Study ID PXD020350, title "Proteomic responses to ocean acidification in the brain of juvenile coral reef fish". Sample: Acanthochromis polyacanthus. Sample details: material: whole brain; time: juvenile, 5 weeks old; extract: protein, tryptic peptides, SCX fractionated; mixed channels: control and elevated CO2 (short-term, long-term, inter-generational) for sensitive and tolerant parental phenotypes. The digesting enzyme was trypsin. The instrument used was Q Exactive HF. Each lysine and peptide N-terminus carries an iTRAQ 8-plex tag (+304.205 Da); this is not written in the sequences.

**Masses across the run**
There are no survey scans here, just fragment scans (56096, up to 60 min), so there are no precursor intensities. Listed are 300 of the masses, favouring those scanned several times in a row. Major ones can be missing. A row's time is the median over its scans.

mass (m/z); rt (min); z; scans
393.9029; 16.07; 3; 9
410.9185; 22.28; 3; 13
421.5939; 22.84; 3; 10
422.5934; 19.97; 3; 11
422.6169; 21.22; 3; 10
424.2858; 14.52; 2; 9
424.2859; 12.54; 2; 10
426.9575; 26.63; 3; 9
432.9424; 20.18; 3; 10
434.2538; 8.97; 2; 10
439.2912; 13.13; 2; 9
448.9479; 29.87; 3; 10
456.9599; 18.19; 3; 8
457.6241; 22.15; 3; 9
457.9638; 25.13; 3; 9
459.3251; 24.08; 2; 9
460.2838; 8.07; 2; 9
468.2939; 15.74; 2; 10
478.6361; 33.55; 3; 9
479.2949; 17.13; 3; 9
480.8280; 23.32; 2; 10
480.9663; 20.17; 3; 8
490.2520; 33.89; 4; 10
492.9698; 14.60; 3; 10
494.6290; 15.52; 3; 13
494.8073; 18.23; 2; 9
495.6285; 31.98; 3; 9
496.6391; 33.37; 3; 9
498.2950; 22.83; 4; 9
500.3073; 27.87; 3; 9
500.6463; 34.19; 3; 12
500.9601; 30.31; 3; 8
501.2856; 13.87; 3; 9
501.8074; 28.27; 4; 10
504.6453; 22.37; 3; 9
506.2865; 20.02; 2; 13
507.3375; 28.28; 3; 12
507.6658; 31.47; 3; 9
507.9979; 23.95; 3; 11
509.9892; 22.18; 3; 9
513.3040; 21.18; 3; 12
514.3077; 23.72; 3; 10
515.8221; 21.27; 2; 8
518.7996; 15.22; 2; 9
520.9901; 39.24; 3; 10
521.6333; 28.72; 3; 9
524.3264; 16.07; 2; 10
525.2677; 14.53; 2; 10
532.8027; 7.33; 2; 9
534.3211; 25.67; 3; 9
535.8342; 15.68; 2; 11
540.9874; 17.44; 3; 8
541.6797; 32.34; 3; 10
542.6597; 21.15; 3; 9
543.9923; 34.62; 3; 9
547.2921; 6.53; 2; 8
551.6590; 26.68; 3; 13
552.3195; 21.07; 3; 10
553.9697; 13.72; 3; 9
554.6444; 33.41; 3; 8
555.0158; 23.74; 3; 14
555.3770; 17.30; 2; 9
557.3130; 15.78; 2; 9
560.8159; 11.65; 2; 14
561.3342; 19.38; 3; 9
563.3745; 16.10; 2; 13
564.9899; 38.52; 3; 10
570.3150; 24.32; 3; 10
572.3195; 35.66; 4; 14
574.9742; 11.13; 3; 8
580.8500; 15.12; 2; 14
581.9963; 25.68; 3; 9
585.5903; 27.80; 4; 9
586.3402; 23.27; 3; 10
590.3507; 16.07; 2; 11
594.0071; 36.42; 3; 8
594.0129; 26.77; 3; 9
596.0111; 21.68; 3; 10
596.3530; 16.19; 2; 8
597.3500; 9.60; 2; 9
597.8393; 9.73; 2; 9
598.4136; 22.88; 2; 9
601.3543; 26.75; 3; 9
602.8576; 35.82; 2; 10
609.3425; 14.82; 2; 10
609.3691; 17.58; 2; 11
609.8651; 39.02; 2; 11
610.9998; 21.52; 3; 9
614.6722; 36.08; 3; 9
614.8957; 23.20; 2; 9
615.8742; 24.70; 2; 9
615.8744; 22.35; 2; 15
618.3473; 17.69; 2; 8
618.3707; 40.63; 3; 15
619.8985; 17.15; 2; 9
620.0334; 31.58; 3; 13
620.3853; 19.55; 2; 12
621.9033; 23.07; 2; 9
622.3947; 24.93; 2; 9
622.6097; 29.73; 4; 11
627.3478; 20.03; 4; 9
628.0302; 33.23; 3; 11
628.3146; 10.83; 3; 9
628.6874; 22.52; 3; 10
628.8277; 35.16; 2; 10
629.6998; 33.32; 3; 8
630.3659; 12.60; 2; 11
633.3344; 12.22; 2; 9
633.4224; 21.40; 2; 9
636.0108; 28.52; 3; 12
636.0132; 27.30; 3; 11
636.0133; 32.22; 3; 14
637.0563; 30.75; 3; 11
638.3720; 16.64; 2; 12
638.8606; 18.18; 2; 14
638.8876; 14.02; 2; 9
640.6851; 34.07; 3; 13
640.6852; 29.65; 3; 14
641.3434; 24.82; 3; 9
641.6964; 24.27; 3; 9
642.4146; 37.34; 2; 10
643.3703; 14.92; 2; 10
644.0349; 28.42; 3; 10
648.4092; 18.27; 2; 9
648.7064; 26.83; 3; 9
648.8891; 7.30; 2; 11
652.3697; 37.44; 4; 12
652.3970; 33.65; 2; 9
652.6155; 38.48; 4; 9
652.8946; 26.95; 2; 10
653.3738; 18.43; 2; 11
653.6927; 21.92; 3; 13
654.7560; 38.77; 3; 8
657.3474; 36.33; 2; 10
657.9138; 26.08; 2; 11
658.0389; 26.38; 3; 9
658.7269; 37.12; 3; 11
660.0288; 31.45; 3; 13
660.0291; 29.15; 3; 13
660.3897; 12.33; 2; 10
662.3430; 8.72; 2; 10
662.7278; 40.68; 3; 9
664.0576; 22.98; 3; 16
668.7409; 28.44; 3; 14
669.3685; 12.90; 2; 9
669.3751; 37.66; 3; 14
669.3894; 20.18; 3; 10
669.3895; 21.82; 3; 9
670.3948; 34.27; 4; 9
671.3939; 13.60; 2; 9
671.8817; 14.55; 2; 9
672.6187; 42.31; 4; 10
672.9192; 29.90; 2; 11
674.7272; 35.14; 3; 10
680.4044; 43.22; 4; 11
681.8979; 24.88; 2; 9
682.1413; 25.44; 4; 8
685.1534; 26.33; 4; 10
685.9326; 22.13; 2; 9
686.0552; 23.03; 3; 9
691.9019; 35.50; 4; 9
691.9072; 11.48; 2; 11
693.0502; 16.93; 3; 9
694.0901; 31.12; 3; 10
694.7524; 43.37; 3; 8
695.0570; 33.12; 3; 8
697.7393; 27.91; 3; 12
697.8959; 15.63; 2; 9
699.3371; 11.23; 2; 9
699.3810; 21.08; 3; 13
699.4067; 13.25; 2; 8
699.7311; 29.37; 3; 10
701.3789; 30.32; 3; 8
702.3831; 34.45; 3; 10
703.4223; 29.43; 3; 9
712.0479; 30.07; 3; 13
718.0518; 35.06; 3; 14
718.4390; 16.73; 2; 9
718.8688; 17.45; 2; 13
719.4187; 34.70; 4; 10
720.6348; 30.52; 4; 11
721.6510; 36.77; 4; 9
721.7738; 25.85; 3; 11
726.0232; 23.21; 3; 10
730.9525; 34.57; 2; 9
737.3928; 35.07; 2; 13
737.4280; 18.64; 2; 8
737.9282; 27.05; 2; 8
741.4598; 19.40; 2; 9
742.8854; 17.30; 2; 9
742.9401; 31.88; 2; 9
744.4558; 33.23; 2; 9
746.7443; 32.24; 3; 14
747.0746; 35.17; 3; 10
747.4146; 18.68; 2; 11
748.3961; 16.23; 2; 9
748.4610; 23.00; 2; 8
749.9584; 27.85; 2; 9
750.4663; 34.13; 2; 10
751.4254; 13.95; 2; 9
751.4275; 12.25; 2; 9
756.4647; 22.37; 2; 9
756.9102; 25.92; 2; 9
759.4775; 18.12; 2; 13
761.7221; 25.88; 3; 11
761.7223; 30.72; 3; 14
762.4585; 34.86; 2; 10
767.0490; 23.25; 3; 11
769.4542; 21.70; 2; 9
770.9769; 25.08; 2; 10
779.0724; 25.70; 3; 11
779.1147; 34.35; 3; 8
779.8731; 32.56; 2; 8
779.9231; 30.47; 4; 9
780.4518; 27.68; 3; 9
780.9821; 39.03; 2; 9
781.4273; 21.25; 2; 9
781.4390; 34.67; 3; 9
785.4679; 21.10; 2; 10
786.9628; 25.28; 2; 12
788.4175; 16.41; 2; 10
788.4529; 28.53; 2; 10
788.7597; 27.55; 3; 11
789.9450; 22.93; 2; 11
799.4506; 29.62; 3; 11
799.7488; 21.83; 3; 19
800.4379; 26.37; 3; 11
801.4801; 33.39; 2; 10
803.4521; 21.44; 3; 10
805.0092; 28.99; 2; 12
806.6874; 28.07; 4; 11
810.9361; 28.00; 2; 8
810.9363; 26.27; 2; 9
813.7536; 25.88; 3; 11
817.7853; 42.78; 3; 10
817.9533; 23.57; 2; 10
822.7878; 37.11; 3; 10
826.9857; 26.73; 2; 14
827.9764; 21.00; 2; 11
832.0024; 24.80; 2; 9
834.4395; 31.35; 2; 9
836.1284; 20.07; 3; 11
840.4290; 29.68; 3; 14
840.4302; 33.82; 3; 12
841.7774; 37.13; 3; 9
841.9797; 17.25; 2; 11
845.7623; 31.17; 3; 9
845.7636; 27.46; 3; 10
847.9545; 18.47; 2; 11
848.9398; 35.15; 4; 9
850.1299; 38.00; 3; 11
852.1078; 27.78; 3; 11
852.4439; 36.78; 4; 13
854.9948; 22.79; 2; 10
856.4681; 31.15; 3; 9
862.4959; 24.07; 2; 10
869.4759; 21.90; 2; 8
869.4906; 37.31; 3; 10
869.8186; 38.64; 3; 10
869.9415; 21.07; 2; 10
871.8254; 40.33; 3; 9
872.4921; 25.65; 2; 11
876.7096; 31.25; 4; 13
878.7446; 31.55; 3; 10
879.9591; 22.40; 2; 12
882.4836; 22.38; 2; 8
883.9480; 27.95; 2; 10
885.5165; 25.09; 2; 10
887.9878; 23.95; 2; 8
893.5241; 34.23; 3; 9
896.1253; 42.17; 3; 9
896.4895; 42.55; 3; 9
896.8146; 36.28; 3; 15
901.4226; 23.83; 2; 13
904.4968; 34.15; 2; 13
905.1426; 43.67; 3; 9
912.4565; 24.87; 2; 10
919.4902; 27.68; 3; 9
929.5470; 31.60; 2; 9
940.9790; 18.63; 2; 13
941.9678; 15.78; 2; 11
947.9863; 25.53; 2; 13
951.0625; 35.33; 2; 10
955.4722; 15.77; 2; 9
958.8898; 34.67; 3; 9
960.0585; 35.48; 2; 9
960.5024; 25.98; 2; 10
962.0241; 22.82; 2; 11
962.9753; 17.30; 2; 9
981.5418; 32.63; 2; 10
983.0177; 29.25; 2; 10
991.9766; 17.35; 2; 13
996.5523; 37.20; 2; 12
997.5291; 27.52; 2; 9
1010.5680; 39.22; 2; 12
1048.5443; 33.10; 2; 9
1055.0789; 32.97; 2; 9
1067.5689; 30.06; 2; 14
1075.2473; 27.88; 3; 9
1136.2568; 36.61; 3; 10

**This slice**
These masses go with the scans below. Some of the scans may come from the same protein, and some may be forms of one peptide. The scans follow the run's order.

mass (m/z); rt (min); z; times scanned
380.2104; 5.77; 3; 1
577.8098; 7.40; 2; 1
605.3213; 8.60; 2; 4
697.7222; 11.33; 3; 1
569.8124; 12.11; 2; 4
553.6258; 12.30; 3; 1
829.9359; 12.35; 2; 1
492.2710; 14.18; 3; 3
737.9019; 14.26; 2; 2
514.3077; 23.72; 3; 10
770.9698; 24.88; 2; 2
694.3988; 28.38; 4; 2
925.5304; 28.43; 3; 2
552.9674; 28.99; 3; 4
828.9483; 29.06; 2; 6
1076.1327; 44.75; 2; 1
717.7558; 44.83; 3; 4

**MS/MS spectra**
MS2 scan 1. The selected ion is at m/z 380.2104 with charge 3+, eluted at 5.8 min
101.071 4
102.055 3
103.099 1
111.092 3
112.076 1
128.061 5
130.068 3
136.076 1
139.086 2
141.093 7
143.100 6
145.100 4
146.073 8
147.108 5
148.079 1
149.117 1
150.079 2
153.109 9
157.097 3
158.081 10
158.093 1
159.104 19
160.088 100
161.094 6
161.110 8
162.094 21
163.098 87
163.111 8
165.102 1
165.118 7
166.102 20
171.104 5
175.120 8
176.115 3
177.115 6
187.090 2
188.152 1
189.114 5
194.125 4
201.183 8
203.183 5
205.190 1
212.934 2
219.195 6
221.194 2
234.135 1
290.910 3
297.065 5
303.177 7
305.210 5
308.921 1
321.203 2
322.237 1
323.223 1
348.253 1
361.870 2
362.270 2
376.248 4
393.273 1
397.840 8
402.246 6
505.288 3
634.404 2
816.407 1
Matches:
1) AETMVQR (prob. 90%)
Protein: Adenylate kinase isoenzyme 1 (AK1, A0A3Q1HW42)
Annotation:
175.120,y1
303.177,y2
402.246,y3
305.210,tag ion
376.248,b1
101.071,Imm-Q
505.288,b2
102.055,Imm-E
158.093,y1-NH3
348.253,a1

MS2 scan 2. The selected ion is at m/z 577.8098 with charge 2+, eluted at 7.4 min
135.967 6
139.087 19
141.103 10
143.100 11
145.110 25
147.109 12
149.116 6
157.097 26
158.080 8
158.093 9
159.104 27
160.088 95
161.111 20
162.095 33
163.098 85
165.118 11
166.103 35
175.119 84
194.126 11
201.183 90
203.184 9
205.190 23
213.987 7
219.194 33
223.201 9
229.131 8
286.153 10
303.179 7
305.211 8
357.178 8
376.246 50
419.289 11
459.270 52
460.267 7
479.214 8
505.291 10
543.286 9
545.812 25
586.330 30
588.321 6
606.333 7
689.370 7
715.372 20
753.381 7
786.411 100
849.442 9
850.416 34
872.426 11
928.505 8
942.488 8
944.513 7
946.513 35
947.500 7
Relative to scan 1, this peptide measures about 16.00 Da heavier. The peaks in common include that scan's b1, b2, y1 and y2.
Matches:
1) AETM(ox)VQR (prob. 99%)
Protein: Adenylate kinase isoenzyme 1 (AK1, A0A3Q1HW42)
Annotation:
175.119,y1
376.246,b1
586.330,y5-CH4SO
545.812,p-CH4SO++
715.372,y6-CH4SO
505.291,b2
286.153,y2-NH3
158.093,y1-NH3
305.211,tag ion
753.381,b4
606.333,b3
303.179,y2
588.321,b3-H2O

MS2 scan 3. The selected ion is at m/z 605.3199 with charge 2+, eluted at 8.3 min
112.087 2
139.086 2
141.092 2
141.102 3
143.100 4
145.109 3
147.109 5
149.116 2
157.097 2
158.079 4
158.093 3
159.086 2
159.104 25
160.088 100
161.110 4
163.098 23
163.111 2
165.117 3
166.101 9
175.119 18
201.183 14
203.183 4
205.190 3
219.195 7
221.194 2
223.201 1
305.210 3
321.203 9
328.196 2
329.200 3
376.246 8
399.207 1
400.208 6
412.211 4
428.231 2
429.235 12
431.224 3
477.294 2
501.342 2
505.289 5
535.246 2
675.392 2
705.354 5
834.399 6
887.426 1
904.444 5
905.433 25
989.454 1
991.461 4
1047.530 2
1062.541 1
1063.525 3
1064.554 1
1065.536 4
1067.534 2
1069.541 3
Matches:
1) AEVASGSER (prob. 90%)
Protein: Adenylate kinase isoenzyme 1 (AK1, A0A3Q1HW42)
Annotation:
175.119,y1
376.246,b1
834.399,y8
505.289,b2
705.354,y7
158.093,y1-NH3
305.210,tag ion
535.246,y5
112.087,Imm-R-NH3
477.294,a2
675.392,b4

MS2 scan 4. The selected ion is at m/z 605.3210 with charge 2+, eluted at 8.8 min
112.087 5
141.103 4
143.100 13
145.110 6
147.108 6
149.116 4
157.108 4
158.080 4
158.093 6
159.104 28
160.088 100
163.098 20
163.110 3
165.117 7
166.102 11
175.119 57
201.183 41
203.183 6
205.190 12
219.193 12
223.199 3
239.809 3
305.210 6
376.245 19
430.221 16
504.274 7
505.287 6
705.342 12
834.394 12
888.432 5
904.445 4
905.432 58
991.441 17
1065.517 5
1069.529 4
Same precursor as scan 3 and at about the same time. Shared peaks include that scan's b1, b2, y1, y7 and y8.
Matches:
1) AEVASGSER (prob. 90%)
Protein: Adenylate kinase isoenzyme 1 (AK1, A0A3Q1HW42)
Annotation:
175.119,y1
376.245,b1
834.394,y8
705.342,y7
505.287,b2
305.210,tag ion
158.093,y1-NH3
112.087,Imm-R-NH3
157.108,y1-H2O

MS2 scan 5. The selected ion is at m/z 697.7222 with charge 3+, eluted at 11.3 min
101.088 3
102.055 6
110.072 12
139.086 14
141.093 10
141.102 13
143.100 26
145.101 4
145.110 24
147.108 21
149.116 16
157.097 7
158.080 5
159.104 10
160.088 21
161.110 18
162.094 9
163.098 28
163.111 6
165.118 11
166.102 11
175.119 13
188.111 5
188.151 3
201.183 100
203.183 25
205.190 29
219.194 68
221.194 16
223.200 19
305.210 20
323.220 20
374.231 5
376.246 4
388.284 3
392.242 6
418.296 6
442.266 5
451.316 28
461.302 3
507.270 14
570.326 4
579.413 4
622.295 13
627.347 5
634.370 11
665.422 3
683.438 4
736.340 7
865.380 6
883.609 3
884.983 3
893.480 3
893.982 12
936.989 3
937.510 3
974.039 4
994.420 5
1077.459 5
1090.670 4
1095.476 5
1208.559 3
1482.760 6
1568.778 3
Matches:
1) SDDNEETIKK (prob. 90%)
Protein: Adenylate kinase isoenzyme 1 (AK1, A0A3Q1HW42)
Annotation:
451.316,y1
305.210,tag ion
507.270,b2
622.295,b3
736.340,b4
102.055,Imm-E
392.242,b1
865.380,b5
994.420,b6
1077.459,b7-H2O
1095.476,b7
1208.559,b8
883.609,y2

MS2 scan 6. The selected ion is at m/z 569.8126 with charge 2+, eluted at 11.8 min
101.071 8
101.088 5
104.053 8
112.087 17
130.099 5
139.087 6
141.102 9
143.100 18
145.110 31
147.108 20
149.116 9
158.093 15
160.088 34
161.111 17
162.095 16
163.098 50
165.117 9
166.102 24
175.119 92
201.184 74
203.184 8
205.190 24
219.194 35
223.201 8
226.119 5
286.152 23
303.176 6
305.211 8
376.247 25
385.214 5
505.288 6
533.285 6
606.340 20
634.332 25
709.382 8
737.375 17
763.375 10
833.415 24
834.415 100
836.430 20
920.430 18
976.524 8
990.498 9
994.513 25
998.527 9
The same neutral mass as scan 1, in a different charge state, but 6 min later. Shared peaks include scan 1's b1, b2, y1 and y2.
Matches:
1) AETMVQR (prob. 99%)
Protein: Adenylate kinase isoenzyme 1 (AK1, A0A3Q1HW42)
Annotation:
175.119,y1
376.247,b1
634.332,y5
286.152,y2-NH3
606.340,b3
737.375,b4
112.087,Imm-R-NH3
158.093,y1-NH3
763.375,y6
305.211,tag ion
101.071,Imm-Q
104.053,Imm-M
709.382,a4
533.285,y4
303.176,y2
505.288,b2
385.214,y3-NH3

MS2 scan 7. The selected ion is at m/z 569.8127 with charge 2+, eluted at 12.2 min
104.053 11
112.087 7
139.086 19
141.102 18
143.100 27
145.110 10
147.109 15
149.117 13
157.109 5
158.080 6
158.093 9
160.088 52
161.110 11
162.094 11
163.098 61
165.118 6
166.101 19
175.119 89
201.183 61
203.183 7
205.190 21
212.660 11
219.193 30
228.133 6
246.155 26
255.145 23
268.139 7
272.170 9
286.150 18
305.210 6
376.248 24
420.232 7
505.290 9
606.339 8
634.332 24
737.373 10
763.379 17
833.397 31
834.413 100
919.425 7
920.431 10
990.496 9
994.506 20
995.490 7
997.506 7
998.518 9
The same precursor as scan 6 and at about the same time. Recurring here: scan 6's b1, b2, b3, b4, y1, y5 and y6.
Matches:
1) AETMVQR (prob. 95%)
Protein: Adenylate kinase isoenzyme 1 (AK1, A0A3Q1HW42)
Annotation:
175.119,y1
376.248,b1
634.332,y5
286.150,y2-NH3
763.379,y6
104.053,Imm-M
737.373,b4
505.290,b2
158.093,y1-NH3
606.339,b3
112.087,Imm-R-NH3
305.210,tag ion
157.109,y1-H2O

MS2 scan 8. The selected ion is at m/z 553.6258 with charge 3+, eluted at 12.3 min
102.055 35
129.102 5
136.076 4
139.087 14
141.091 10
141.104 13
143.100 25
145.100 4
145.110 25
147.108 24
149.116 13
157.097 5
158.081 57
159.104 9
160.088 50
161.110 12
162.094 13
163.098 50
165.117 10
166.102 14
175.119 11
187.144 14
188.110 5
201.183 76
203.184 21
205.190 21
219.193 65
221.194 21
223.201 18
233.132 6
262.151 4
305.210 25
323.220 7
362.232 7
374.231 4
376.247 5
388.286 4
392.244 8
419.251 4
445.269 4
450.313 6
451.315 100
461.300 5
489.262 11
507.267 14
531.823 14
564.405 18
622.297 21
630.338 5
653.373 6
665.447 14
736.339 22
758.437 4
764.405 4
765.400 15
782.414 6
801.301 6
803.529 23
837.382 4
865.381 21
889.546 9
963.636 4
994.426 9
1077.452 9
Against scan 5, the neutral mass is about 432.29 Da lighter. Shared peaks include that scan's b1, b2, b3, b4, b5, b6 and y1.
Matches:
1) SDDNEETIK (prob. 99%)
Protein: Adenylate kinase isoenzyme 1 (AK1, A0A3Q1HW42)
Annotation:
451.315,y1
102.055,Imm-E
305.210,tag ion
736.339,b4
865.381,b5
622.297,b3
564.405,y2
665.447,y3
507.267,b2
489.262,b2-H2O
994.426,b6
1077.452,b7-H2O
392.244,b1
837.382,a5

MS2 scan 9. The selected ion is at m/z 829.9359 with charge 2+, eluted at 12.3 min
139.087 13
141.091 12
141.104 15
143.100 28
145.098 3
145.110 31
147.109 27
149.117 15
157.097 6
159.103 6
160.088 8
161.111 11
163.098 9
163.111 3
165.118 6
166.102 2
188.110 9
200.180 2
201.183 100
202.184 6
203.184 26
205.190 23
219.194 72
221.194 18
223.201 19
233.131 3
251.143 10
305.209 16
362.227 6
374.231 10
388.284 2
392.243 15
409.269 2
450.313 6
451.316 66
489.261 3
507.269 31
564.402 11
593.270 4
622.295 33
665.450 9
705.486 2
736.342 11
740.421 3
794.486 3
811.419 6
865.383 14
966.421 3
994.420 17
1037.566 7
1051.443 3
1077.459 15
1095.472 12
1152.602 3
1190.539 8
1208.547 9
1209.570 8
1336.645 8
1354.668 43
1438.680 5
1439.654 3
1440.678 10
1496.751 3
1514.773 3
The same neutral mass as scan 8, in a different charge state and at about the same time. The peaks in common include that scan's b2, b3, b4, b5, b6, y1, y2 and y3.
Matches:
1) SDDNEETIK (prob. 99%)
Protein: Adenylate kinase isoenzyme 1 (AK1, A0A3Q1HW42)
Annotation:
451.316,y1
622.295,b3
507.269,b2
994.420,b6
305.209,tag ion
392.243,b1
1077.459,b7-H2O
865.383,b5
1095.472,b7
564.402,y2
736.342,b4
665.450,y3
1208.547,b8
1190.539,b8-H2O
1037.566,y6
1152.602,y7
489.261,b2-H2O
794.486,y4
966.421,a6

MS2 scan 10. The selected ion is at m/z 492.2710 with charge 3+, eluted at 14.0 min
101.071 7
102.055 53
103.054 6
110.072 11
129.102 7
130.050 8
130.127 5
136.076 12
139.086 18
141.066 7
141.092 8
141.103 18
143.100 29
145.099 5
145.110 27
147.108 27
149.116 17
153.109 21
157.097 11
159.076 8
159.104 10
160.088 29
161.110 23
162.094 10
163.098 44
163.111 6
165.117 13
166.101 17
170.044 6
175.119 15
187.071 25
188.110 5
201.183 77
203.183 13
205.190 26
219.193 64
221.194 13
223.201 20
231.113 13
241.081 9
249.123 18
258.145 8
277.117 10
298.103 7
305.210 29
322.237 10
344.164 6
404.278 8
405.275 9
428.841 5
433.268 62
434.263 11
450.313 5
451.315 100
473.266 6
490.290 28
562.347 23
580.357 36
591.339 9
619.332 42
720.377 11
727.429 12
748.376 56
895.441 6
Matches:
1) QGEEFEK (prob. 99%)
Protein: Adenylate kinase isoenzyme 1 (AK1, A0A3Q1HW42)
Annotation:
451.315,y1
433.268,b1
748.376,b4
102.055,Imm-E
619.332,b3
580.357,y2
305.210,tag ion
490.290,b2
562.347,y2-H2O
727.429,y3
720.377,a4
591.339,a3
405.275,a1
101.071,Imm-Q
895.441,b5
473.266,b2-NH3

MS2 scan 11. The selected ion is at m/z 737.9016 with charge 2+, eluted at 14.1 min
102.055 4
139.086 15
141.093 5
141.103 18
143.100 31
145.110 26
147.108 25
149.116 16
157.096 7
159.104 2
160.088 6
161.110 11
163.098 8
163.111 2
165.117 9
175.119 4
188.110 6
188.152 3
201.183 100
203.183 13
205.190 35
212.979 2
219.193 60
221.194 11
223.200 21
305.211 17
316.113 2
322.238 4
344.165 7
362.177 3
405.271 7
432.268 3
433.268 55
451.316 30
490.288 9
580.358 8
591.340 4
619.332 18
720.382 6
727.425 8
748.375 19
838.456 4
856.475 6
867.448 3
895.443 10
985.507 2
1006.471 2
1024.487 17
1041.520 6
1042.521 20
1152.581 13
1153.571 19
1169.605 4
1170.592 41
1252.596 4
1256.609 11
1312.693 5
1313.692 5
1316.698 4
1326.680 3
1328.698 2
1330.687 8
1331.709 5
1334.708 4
The same neutral mass as scan 10, at another charge and at about the same time. Recurring here: that scan's b1, b2, b3, b4, b5, y1, y2 and y3.
Matches:
1) QGEEFEK (prob. 99%)
Protein: Adenylate kinase isoenzyme 1 (AK1, A0A3Q1HW42)
Annotation:
433.268,b1
451.316,y1
1042.521,y6
748.375,b4
619.332,b3
305.211,tag ion
1024.487,b6
895.443,b5
490.288,b2
727.425,y3
580.358,y2
405.271,a1
720.382,a4
856.475,y4
838.456,y4-H2O
591.340,a3
102.055,Imm-E
867.448,a5
316.113,GEE internal
985.507,y5
1006.471,b6-H2O

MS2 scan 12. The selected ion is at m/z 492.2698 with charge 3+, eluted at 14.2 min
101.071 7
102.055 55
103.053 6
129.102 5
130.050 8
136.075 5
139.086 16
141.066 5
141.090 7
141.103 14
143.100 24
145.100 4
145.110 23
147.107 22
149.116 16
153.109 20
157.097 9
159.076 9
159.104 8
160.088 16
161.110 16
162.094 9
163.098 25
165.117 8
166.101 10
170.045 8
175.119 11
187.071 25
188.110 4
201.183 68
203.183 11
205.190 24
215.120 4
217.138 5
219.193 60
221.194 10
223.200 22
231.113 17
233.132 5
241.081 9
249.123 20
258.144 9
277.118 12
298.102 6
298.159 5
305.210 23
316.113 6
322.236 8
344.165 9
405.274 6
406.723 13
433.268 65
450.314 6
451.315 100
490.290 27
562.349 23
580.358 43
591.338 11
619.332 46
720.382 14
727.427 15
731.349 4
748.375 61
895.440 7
Same neutral mass as scan 11, at another charge and at about the same time. Shared peaks include scan 11's b1, b2, b3, b4, b5, y1, y2 and y3.
Matches:
1) QGEEFEK (prob. 99%)
Protein: Adenylate kinase isoenzyme 1 (AK1, A0A3Q1HW42)
Annotation:
451.315,y1
433.268,b1
748.375,b4
102.055,Imm-E
619.332,b3
580.358,y2
490.290,b2
305.210,tag ion
562.349,y2-H2O
727.427,y3
720.382,a4
591.338,a3
101.071,Imm-Q
895.440,b5
405.274,a1
298.102,GEE-H2O internal
316.113,GEE internal
731.349,b4-NH3

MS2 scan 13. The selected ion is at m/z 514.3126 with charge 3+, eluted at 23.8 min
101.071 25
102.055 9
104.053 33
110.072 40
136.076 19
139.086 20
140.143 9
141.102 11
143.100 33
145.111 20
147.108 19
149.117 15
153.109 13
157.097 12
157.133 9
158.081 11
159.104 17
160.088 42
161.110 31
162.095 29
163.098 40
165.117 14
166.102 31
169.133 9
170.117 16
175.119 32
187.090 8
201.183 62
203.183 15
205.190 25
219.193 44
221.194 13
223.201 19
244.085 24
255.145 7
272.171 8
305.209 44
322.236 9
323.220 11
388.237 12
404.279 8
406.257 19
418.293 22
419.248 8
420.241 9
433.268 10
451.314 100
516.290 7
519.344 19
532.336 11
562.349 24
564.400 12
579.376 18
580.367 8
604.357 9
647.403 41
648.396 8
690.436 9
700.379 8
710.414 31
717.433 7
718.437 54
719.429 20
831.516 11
Matches:
1) TLQAIMQK (prob. 90%)
Protein: Adenylate kinase isoenzyme 1 (AK1, A0A3Q1HW42)
Annotation:
451.314,y1
718.437,b4
305.209,tag ion
647.403,b3
104.053,Imm-M
710.414,y3
101.071,Imm-Q
562.349,y2-NH3
406.257,b1
519.344,b2
579.376,y2
831.516,b5

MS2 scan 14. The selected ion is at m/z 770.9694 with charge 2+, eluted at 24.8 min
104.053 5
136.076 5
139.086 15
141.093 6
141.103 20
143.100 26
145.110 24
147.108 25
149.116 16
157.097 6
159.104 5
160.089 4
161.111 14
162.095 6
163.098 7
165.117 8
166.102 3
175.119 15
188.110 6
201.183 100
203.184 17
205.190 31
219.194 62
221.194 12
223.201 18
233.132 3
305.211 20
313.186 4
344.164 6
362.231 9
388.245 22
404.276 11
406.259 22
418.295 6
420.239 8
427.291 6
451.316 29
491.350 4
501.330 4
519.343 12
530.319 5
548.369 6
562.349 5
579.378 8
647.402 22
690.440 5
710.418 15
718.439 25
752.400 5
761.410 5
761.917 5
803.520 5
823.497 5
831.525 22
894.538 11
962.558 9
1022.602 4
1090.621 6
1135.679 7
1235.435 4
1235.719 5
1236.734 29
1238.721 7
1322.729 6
The same neutral mass as scan 13, in a different charge state. Recurring here: scan 13's b1, b2, b3, b4, b5, y1, y2 and y3.
Matches:
1) TLQAIMQK (prob. 99%)
Protein: Adenylate kinase isoenzyme 1 (AK1, A0A3Q1HW42)
Annotation:
451.316,y1
718.439,b4
831.525,b5
406.259,b1
647.402,b3
305.211,tag ion
710.418,y3
519.343,b2
894.538,y5
962.558,b6
579.378,y2
1135.679,y7
1090.621,b7
562.349,y2-NH3
823.497,y4
104.053,Imm-M
690.440,a4
1022.602,y6
313.186,LQA internal
491.350,a2
501.330,b2-H2O

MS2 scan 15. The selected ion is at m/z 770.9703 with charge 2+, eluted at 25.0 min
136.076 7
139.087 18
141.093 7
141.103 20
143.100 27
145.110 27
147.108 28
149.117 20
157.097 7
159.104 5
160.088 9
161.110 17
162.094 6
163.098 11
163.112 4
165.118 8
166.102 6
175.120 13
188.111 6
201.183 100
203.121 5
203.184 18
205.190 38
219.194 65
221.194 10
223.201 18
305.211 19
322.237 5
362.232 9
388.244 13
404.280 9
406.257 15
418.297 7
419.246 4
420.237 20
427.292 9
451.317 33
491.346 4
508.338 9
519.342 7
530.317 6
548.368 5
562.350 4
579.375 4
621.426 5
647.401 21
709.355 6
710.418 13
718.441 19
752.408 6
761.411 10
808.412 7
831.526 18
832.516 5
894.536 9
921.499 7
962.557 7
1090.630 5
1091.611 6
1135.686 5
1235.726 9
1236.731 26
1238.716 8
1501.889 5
Same precursor as scan 14 and at about the same time. Recurring here: scan 14's b5, b6, b7, y1, y2, y3, y5 and y7.
Matches:
1) TLQAIMQK (prob. 99%)
Protein: Adenylate kinase isoenzyme 1 (AK1, A0A3Q1HW42)
Annotation:
451.317,y1
647.401,b3
305.211,tag ion
718.441,b4
831.526,b5
406.257,b1
710.418,y3
894.536,y5
519.342,b2
962.557,b6
1135.686,y7
1090.630,b7
579.375,y2
562.350,y2-NH3
491.346,a2

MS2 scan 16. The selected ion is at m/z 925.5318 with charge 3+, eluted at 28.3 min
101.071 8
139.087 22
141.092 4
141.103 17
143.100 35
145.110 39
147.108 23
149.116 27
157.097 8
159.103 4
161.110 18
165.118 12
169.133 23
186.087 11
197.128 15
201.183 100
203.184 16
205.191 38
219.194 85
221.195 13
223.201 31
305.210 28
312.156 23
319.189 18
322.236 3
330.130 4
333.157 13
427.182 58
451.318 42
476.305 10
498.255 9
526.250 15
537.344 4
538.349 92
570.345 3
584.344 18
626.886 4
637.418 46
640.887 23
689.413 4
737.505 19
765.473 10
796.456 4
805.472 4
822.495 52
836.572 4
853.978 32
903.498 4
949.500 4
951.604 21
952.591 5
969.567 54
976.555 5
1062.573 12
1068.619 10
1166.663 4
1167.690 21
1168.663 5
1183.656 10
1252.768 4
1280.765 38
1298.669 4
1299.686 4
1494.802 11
Matches:
1) KVDSELPVDDVFGQVSK (prob. 99%)
Protein: Adenylate kinase isoenzyme 1 (AK1, A0A3Q1HW42)
Annotation:
538.349,y2
427.182,PVDD internal
969.567,y6
822.495,y5
637.418,y3
451.318,y1
1280.765,b6
853.978,b10++
305.210,tag ion
169.133,PV-CO internal
312.156,PVD internal
640.887,b6++
1167.690,b5
951.604,b3
737.505,b1
584.344,b5++
526.250,PVDDV internal
197.128,PV internal
333.157,FGQ internal
1494.802,y11
186.087,GQ internal
1068.619,y7
1183.656,y8
765.473,y4
476.305,b3++
101.071,Imm-Q
836.572,b2
903.498,b11++
796.456,b9++
689.413,b7++
1252.768,a6
1298.669,y9
805.472,y5-NH3
330.130,VDD internal

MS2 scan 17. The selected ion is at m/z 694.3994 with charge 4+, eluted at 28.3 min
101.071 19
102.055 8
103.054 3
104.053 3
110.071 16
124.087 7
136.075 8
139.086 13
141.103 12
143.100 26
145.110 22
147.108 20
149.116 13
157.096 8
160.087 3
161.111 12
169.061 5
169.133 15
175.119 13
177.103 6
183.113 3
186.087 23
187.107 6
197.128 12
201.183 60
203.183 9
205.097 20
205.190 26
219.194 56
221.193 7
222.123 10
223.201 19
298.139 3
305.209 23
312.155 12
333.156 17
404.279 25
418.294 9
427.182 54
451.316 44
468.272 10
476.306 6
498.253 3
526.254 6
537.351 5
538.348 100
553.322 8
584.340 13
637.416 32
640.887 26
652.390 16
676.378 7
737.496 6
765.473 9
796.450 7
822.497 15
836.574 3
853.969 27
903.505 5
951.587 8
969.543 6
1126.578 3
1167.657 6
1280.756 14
The same neutral mass as scan 16, in a different charge state and at about the same time. Recurring here: scan 16's b9++, b10++, b11++, y1, y2, y3, y4 and y5.
Matches:
1) KVDSELPVDDVFGQVSK (prob. 99%)
Protein: Adenylate kinase isoenzyme 1 (AK1, A0A3Q1HW42)
Annotation:
538.348,y2
427.182,PVDD internal
451.316,y1
637.416,y3
853.969,b10++
640.887,b6++
305.209,tag ion
101.071,Imm-Q
333.156,FGQ internal
822.497,y5
1280.756,b6
584.340,b5++
312.155,PVD internal
765.473,y4
102.055,Imm-E
796.450,b9++
476.306,b3++
903.505,b11++
836.574,b2

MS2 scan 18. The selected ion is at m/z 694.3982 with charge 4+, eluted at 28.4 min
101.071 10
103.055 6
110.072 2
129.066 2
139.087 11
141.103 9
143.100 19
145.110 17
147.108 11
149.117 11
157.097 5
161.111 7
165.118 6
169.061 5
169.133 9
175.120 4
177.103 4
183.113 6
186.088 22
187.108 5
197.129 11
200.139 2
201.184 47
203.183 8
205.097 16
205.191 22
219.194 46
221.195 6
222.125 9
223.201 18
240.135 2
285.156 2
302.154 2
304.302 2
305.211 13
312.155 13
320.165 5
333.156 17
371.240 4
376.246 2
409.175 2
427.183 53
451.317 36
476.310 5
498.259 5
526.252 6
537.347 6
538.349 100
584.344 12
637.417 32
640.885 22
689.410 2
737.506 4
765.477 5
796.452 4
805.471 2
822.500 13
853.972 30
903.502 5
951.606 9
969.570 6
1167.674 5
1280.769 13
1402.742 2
Same precursor as scan 17 and at about the same time. Recurring here: that scan's b9++, b10++, b11++, y1, y2, y3, y4 and y5.
Matches:
1) KVDSELPVDDVFGQVSK (prob. 99%)
Protein: Adenylate kinase isoenzyme 1 (AK1, A0A3Q1HW42)
Annotation:
538.349,y2
427.183,PVDD internal
451.317,y1
637.417,y3
853.972,b10++
640.885,b6++
333.156,FGQ internal
305.211,tag ion
1280.769,b6
312.155,PVD internal
822.500,y5
584.344,b5++
101.071,Imm-Q
951.606,b3
526.252,PVDDV internal
969.570,y6
903.502,b11++
476.310,b3++
1167.674,b5
765.477,y4
796.452,b9++
737.506,b1
805.471,y5-NH3
689.410,b7++
285.156,GQV internal

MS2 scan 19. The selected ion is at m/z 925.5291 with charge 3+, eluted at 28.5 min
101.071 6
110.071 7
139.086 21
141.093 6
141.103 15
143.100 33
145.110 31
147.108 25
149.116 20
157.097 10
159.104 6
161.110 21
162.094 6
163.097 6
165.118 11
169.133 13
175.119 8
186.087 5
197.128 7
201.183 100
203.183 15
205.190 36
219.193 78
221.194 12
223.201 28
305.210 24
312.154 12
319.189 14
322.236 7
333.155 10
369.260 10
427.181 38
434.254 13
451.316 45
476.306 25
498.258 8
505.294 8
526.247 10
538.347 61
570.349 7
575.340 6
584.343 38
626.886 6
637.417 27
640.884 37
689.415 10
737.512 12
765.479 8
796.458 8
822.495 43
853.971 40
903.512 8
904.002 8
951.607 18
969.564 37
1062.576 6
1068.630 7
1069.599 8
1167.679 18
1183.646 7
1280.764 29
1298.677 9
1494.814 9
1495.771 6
The same neutral mass as scan 18, at another charge and at about the same time. The peaks in common include scan 18's b10++, b11++, y1, y2, y3, y4, y5 and y6.
Matches:
1) KVDSELPVDDVFGQVSK (prob. 99%)
Protein: Adenylate kinase isoenzyme 1 (AK1, A0A3Q1HW42)
Annotation:
538.347,y2
451.316,y1
822.495,y5
853.971,b10++
427.181,PVDD internal
584.343,b5++
640.884,b6++
969.564,y6
1280.764,b6
637.417,y3
476.306,b3++
305.210,tag ion
951.607,b3
1167.679,b5
169.133,PV-CO internal
312.154,PVD internal
737.512,b1
369.260,b1++
689.415,b7++
526.247,PVDDV internal
333.155,FGQ internal
1494.814,y11
1298.677,y9
765.479,y4
903.512,b11++
796.458,b9++
1183.646,y8
197.128,PV internal
1068.630,y7
101.071,Imm-Q
575.340,b5-H2O++
186.087,GQ internal

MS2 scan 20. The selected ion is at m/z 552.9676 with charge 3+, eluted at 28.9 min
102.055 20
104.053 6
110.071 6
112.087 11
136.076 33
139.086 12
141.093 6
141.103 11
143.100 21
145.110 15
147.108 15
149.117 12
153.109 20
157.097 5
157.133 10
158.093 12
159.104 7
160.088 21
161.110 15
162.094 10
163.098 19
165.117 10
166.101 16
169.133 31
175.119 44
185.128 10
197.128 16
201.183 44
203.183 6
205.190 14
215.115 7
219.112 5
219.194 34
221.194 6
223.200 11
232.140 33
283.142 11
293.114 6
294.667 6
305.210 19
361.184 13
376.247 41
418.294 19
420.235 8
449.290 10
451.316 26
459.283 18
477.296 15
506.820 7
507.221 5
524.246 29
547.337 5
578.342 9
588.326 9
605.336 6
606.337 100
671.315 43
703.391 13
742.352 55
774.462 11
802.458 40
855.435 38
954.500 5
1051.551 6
Matches:
1) ATEPVIAFYEGR (prob. 99%)
Protein: Adenylate kinase isoenzyme 1 (AK1, A0A3Q1HW42)
Annotation:
606.337,b3
742.352,y6
175.119,y1
671.315,y5
376.247,b1
802.458,b5
855.435,y7
232.140,y2
136.076,Imm-Y
169.133,PV-CO internal
524.246,y4
102.055,Imm-E
305.210,tag ion
459.283,b2-H2O
197.128,PV internal
477.296,b2
361.184,y3
703.391,b4
158.093,y1-NH3
112.087,Imm-R-NH3
774.462,a5
157.133,IA-CO internal
185.128,IA internal
578.342,a3
588.326,b3-H2O
215.115,y2-NH3
1051.551,y9
293.114,YE internal
954.500,y8
219.112,AF internal
507.221,y4-NH3

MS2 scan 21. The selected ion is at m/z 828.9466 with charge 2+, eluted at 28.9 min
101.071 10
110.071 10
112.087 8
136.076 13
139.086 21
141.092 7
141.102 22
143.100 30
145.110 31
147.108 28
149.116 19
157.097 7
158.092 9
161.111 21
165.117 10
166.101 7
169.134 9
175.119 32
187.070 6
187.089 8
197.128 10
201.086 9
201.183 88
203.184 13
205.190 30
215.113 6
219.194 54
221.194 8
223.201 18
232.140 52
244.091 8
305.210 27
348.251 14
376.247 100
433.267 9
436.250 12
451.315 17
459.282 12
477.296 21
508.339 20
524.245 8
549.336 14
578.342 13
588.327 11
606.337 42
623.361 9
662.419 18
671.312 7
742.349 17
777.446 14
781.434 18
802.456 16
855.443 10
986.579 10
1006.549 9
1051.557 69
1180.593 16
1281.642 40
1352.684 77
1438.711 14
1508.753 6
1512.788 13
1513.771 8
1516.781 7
Same neutral mass as scan 20, in a different charge state and at about the same time. Shared peaks include scan 20's b3, b5, y1, y2, y4, y5, y6 and y9.
Matches:
1) ATEPVIAFYEGR (prob. 99%)
Protein: Adenylate kinase isoenzyme 1 (AK1, A0A3Q1HW42)
Annotation:
376.247,b1
1051.557,y9
232.140,y2
606.337,b3
1281.642,y11
175.119,y1
305.210,tag ion
477.296,b2
742.349,y6
802.456,b5
1180.593,y10
348.251,a1
136.076,Imm-Y
578.342,a3
459.282,b2-H2O
588.327,b3-H2O
986.579,b7
158.092,y1-NH3
524.245,y4
112.087,Imm-R-NH3
671.312,y5
215.113,y2-NH3

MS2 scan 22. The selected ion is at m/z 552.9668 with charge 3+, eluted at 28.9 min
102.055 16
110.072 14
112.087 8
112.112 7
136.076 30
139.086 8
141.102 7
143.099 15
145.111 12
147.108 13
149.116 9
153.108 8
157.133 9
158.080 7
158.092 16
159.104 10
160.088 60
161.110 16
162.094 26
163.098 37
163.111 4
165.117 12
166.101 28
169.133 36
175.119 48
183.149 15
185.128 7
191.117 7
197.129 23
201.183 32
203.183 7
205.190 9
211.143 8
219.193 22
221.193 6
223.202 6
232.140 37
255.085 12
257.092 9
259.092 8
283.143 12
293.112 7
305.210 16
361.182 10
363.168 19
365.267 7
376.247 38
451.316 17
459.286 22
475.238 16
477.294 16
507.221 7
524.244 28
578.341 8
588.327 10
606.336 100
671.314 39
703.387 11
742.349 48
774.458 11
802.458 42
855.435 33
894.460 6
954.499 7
Same neutral mass as scan 21, at another charge and at about the same time. Recurring here: scan 21's b2, b3, b5, y1, y2, y4, y5 and y6.
Matches:
1) ATEPVIAFYEGR (prob. 99%)
Protein: Adenylate kinase isoenzyme 1 (AK1, A0A3Q1HW42)
Annotation:
606.336,b3
742.349,y6
175.119,y1
802.458,b5
671.314,y5
376.247,b1
232.140,y2
169.133,PV-CO internal
855.435,y7
136.076,Imm-Y
524.244,y4
197.129,PV internal
459.286,b2-H2O
363.168,y6-NH3++
102.055,Imm-E
477.294,b2
158.092,y1-NH3
305.210,tag ion
774.458,a5
703.387,b4
361.182,y3
588.327,b3-H2O
157.133,IA-CO internal
578.341,a3
112.087,Imm-R-NH3
293.112,YE internal
185.128,IA internal
954.499,y8
507.221,y4-NH3

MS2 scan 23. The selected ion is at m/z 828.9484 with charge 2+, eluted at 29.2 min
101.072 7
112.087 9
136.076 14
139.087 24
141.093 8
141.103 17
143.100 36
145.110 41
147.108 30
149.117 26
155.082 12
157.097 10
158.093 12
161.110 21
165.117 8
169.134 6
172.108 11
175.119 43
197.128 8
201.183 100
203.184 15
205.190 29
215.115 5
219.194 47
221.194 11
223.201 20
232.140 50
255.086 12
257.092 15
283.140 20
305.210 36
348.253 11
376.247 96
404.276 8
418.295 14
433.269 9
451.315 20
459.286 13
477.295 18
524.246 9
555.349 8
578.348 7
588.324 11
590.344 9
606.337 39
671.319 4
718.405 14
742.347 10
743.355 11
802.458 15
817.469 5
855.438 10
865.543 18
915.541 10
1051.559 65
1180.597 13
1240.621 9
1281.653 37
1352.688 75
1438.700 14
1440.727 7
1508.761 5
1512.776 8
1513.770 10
Same neutral mass as scan 20, in a different charge state and at about the same time. Shared peaks include scan 20's b5, y1, y2, y4, y5, y6, y7 and y9.
Matches:
1) ATEPVIAFYEGR (prob. 99%)
Protein: Adenylate kinase isoenzyme 1 (AK1, A0A3Q1HW42)
Annotation:
376.247,b1
1051.559,y9
232.140,y2
175.119,y1
606.337,b3
1281.653,y11
305.210,tag ion
477.295,b2
802.458,b5
136.076,Imm-Y
1180.597,y10
459.286,b2-H2O
158.093,y1-NH3
348.253,a1
588.324,b3-H2O
742.347,y6
855.438,y7
915.541,b6
524.246,y4
112.087,Imm-R-NH3
578.348,a3
215.115,y2-NH3
671.319,y5

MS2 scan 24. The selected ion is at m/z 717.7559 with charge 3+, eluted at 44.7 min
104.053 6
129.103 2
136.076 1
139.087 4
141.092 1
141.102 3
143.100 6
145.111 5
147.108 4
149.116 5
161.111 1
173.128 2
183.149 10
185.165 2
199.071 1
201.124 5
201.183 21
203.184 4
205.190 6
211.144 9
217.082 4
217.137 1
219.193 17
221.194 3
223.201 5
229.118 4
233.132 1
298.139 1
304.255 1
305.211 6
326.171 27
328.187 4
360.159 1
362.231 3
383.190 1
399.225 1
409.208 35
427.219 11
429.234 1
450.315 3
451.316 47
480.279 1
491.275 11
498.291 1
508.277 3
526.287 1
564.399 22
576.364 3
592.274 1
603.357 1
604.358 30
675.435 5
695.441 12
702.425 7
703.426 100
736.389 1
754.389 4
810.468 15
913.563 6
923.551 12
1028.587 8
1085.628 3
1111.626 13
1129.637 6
Matches:
1) GELVPLDTVLDMIK (prob. 99%)
Protein: Adenylate kinase isoenzyme 1 (AK1, A0A3Q1HW42)
Annotation:
703.426,b4
451.316,y1
604.358,b3
326.171,PLD internal
564.399,y2
810.468,y4
1111.626,b8-H2O
695.441,y3
923.551,y5
491.275,b2
427.219,PLDT internal
183.149,PL-CO internal
211.144,PL internal
1028.587,b7
1129.637,b8
104.053,Imm-M
305.211,tag ion
913.563,b6
675.435,a4
201.124,TV internal
217.082,DT internal
229.118,LD internal
328.187,VLD internal
576.364,a3
362.231,b1
173.128,TV-CO internal
429.234,LDTV internal
360.159,LDM internal
199.071,DT-H2O internal
526.287,PLDTV internal

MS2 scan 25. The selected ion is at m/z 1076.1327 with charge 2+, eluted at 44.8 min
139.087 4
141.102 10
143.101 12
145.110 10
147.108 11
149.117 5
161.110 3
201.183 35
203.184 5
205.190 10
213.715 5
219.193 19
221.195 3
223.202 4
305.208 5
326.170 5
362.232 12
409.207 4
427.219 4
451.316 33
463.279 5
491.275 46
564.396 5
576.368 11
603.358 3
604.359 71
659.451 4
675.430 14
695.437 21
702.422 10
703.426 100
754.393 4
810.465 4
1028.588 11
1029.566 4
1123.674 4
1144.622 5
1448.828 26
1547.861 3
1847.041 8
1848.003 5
The same neutral mass as scan 24, at another charge and at about the same time. Shared peaks include scan 24's b2, b3, b4, b7, y1, y2, y3 and y4.
Matches:
1) GELVPLDTVLDMIK (prob. 99%)
Protein: Adenylate kinase isoenzyme 1 (AK1, A0A3Q1HW42)
Annotation:
703.426,b4
604.359,b3
491.275,b2
451.316,y1
1448.828,y10
695.437,y3
675.430,a4
362.232,b1
1028.588,b7
576.368,a3
564.396,y2
326.170,PLD internal
463.279,a2
810.465,y4
1123.674,y7
427.219,PLDT internal

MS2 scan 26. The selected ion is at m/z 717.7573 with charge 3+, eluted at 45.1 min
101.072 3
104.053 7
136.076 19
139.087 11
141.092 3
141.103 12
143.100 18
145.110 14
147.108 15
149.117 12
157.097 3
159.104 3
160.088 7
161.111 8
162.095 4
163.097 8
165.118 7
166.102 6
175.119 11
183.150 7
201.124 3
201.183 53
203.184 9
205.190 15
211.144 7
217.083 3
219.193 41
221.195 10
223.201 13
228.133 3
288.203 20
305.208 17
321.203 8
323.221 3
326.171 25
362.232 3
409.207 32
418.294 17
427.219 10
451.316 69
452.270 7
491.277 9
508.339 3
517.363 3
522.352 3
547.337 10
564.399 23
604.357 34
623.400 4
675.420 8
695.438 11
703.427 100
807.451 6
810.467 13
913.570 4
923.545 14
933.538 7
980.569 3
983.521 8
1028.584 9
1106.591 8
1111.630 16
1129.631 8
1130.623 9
Same neutral mass as scan 25, at another charge and at about the same time. Recurring here: scan 25's b2, b3, b4, b7, y1, y2, y3 and y4.
Matches:
1) GELVPLDTVLDMIK (prob. 99%)
Protein: Adenylate kinase isoenzyme 1 (AK1, A0A3Q1HW42)
Annotation:
703.427,b4
451.316,y1
604.357,b3
326.171,PLD internal
564.399,y2
305.208,tag ion
1111.630,b8-H2O
923.545,y5
810.467,y4
695.438,y3
427.219,PLDT internal
1028.584,b7
491.277,b2
1129.631,b8
104.053,Imm-M
913.570,b6
362.232,b1

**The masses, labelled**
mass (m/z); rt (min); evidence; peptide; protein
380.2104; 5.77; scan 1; AETMVQR; AK1
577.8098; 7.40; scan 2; AETM(ox)VQR; AK1
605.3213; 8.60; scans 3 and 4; AEVASGSER; AK1
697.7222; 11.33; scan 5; SDDNEETIKK; AK1
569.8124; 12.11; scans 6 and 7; AETMVQR; AK1
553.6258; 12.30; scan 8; SDDNEETIK; AK1
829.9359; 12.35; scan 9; SDDNEETIK; AK1
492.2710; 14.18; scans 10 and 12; QGEEFEK; AK1
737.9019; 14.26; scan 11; QGEEFEK; AK1
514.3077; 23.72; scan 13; TLQAIMQK; AK1
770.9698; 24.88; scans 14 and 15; TLQAIMQK; AK1
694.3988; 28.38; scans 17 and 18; KVDSELPVDDVFGQVSK; AK1
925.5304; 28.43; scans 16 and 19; KVDSELPVDDVFGQVSK; AK1
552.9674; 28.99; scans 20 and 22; ATEPVIAFYEGR; AK1
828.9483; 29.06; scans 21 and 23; ATEPVIAFYEGR; AK1
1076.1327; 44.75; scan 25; GELVPLDTVLDMIK; AK1
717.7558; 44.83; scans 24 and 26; GELVPLDTVLDMIK; AK1

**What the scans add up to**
- Scans 1, 2, 3, 4, 5, 6, 7, 8, 9, 10, 11, 12, 13, 14, 15, 16, 17, 18, 19, 20, 21, 22, 23, 24, 25 and 26: 9 peptides of Adenylate kinase isoenzyme 1 (AK1, A0A3Q1HW42). These scans cover residues 45-53, 56-77, 101-107, 122-128, 139-148, 156-167 and 172-188 of its 193 residues.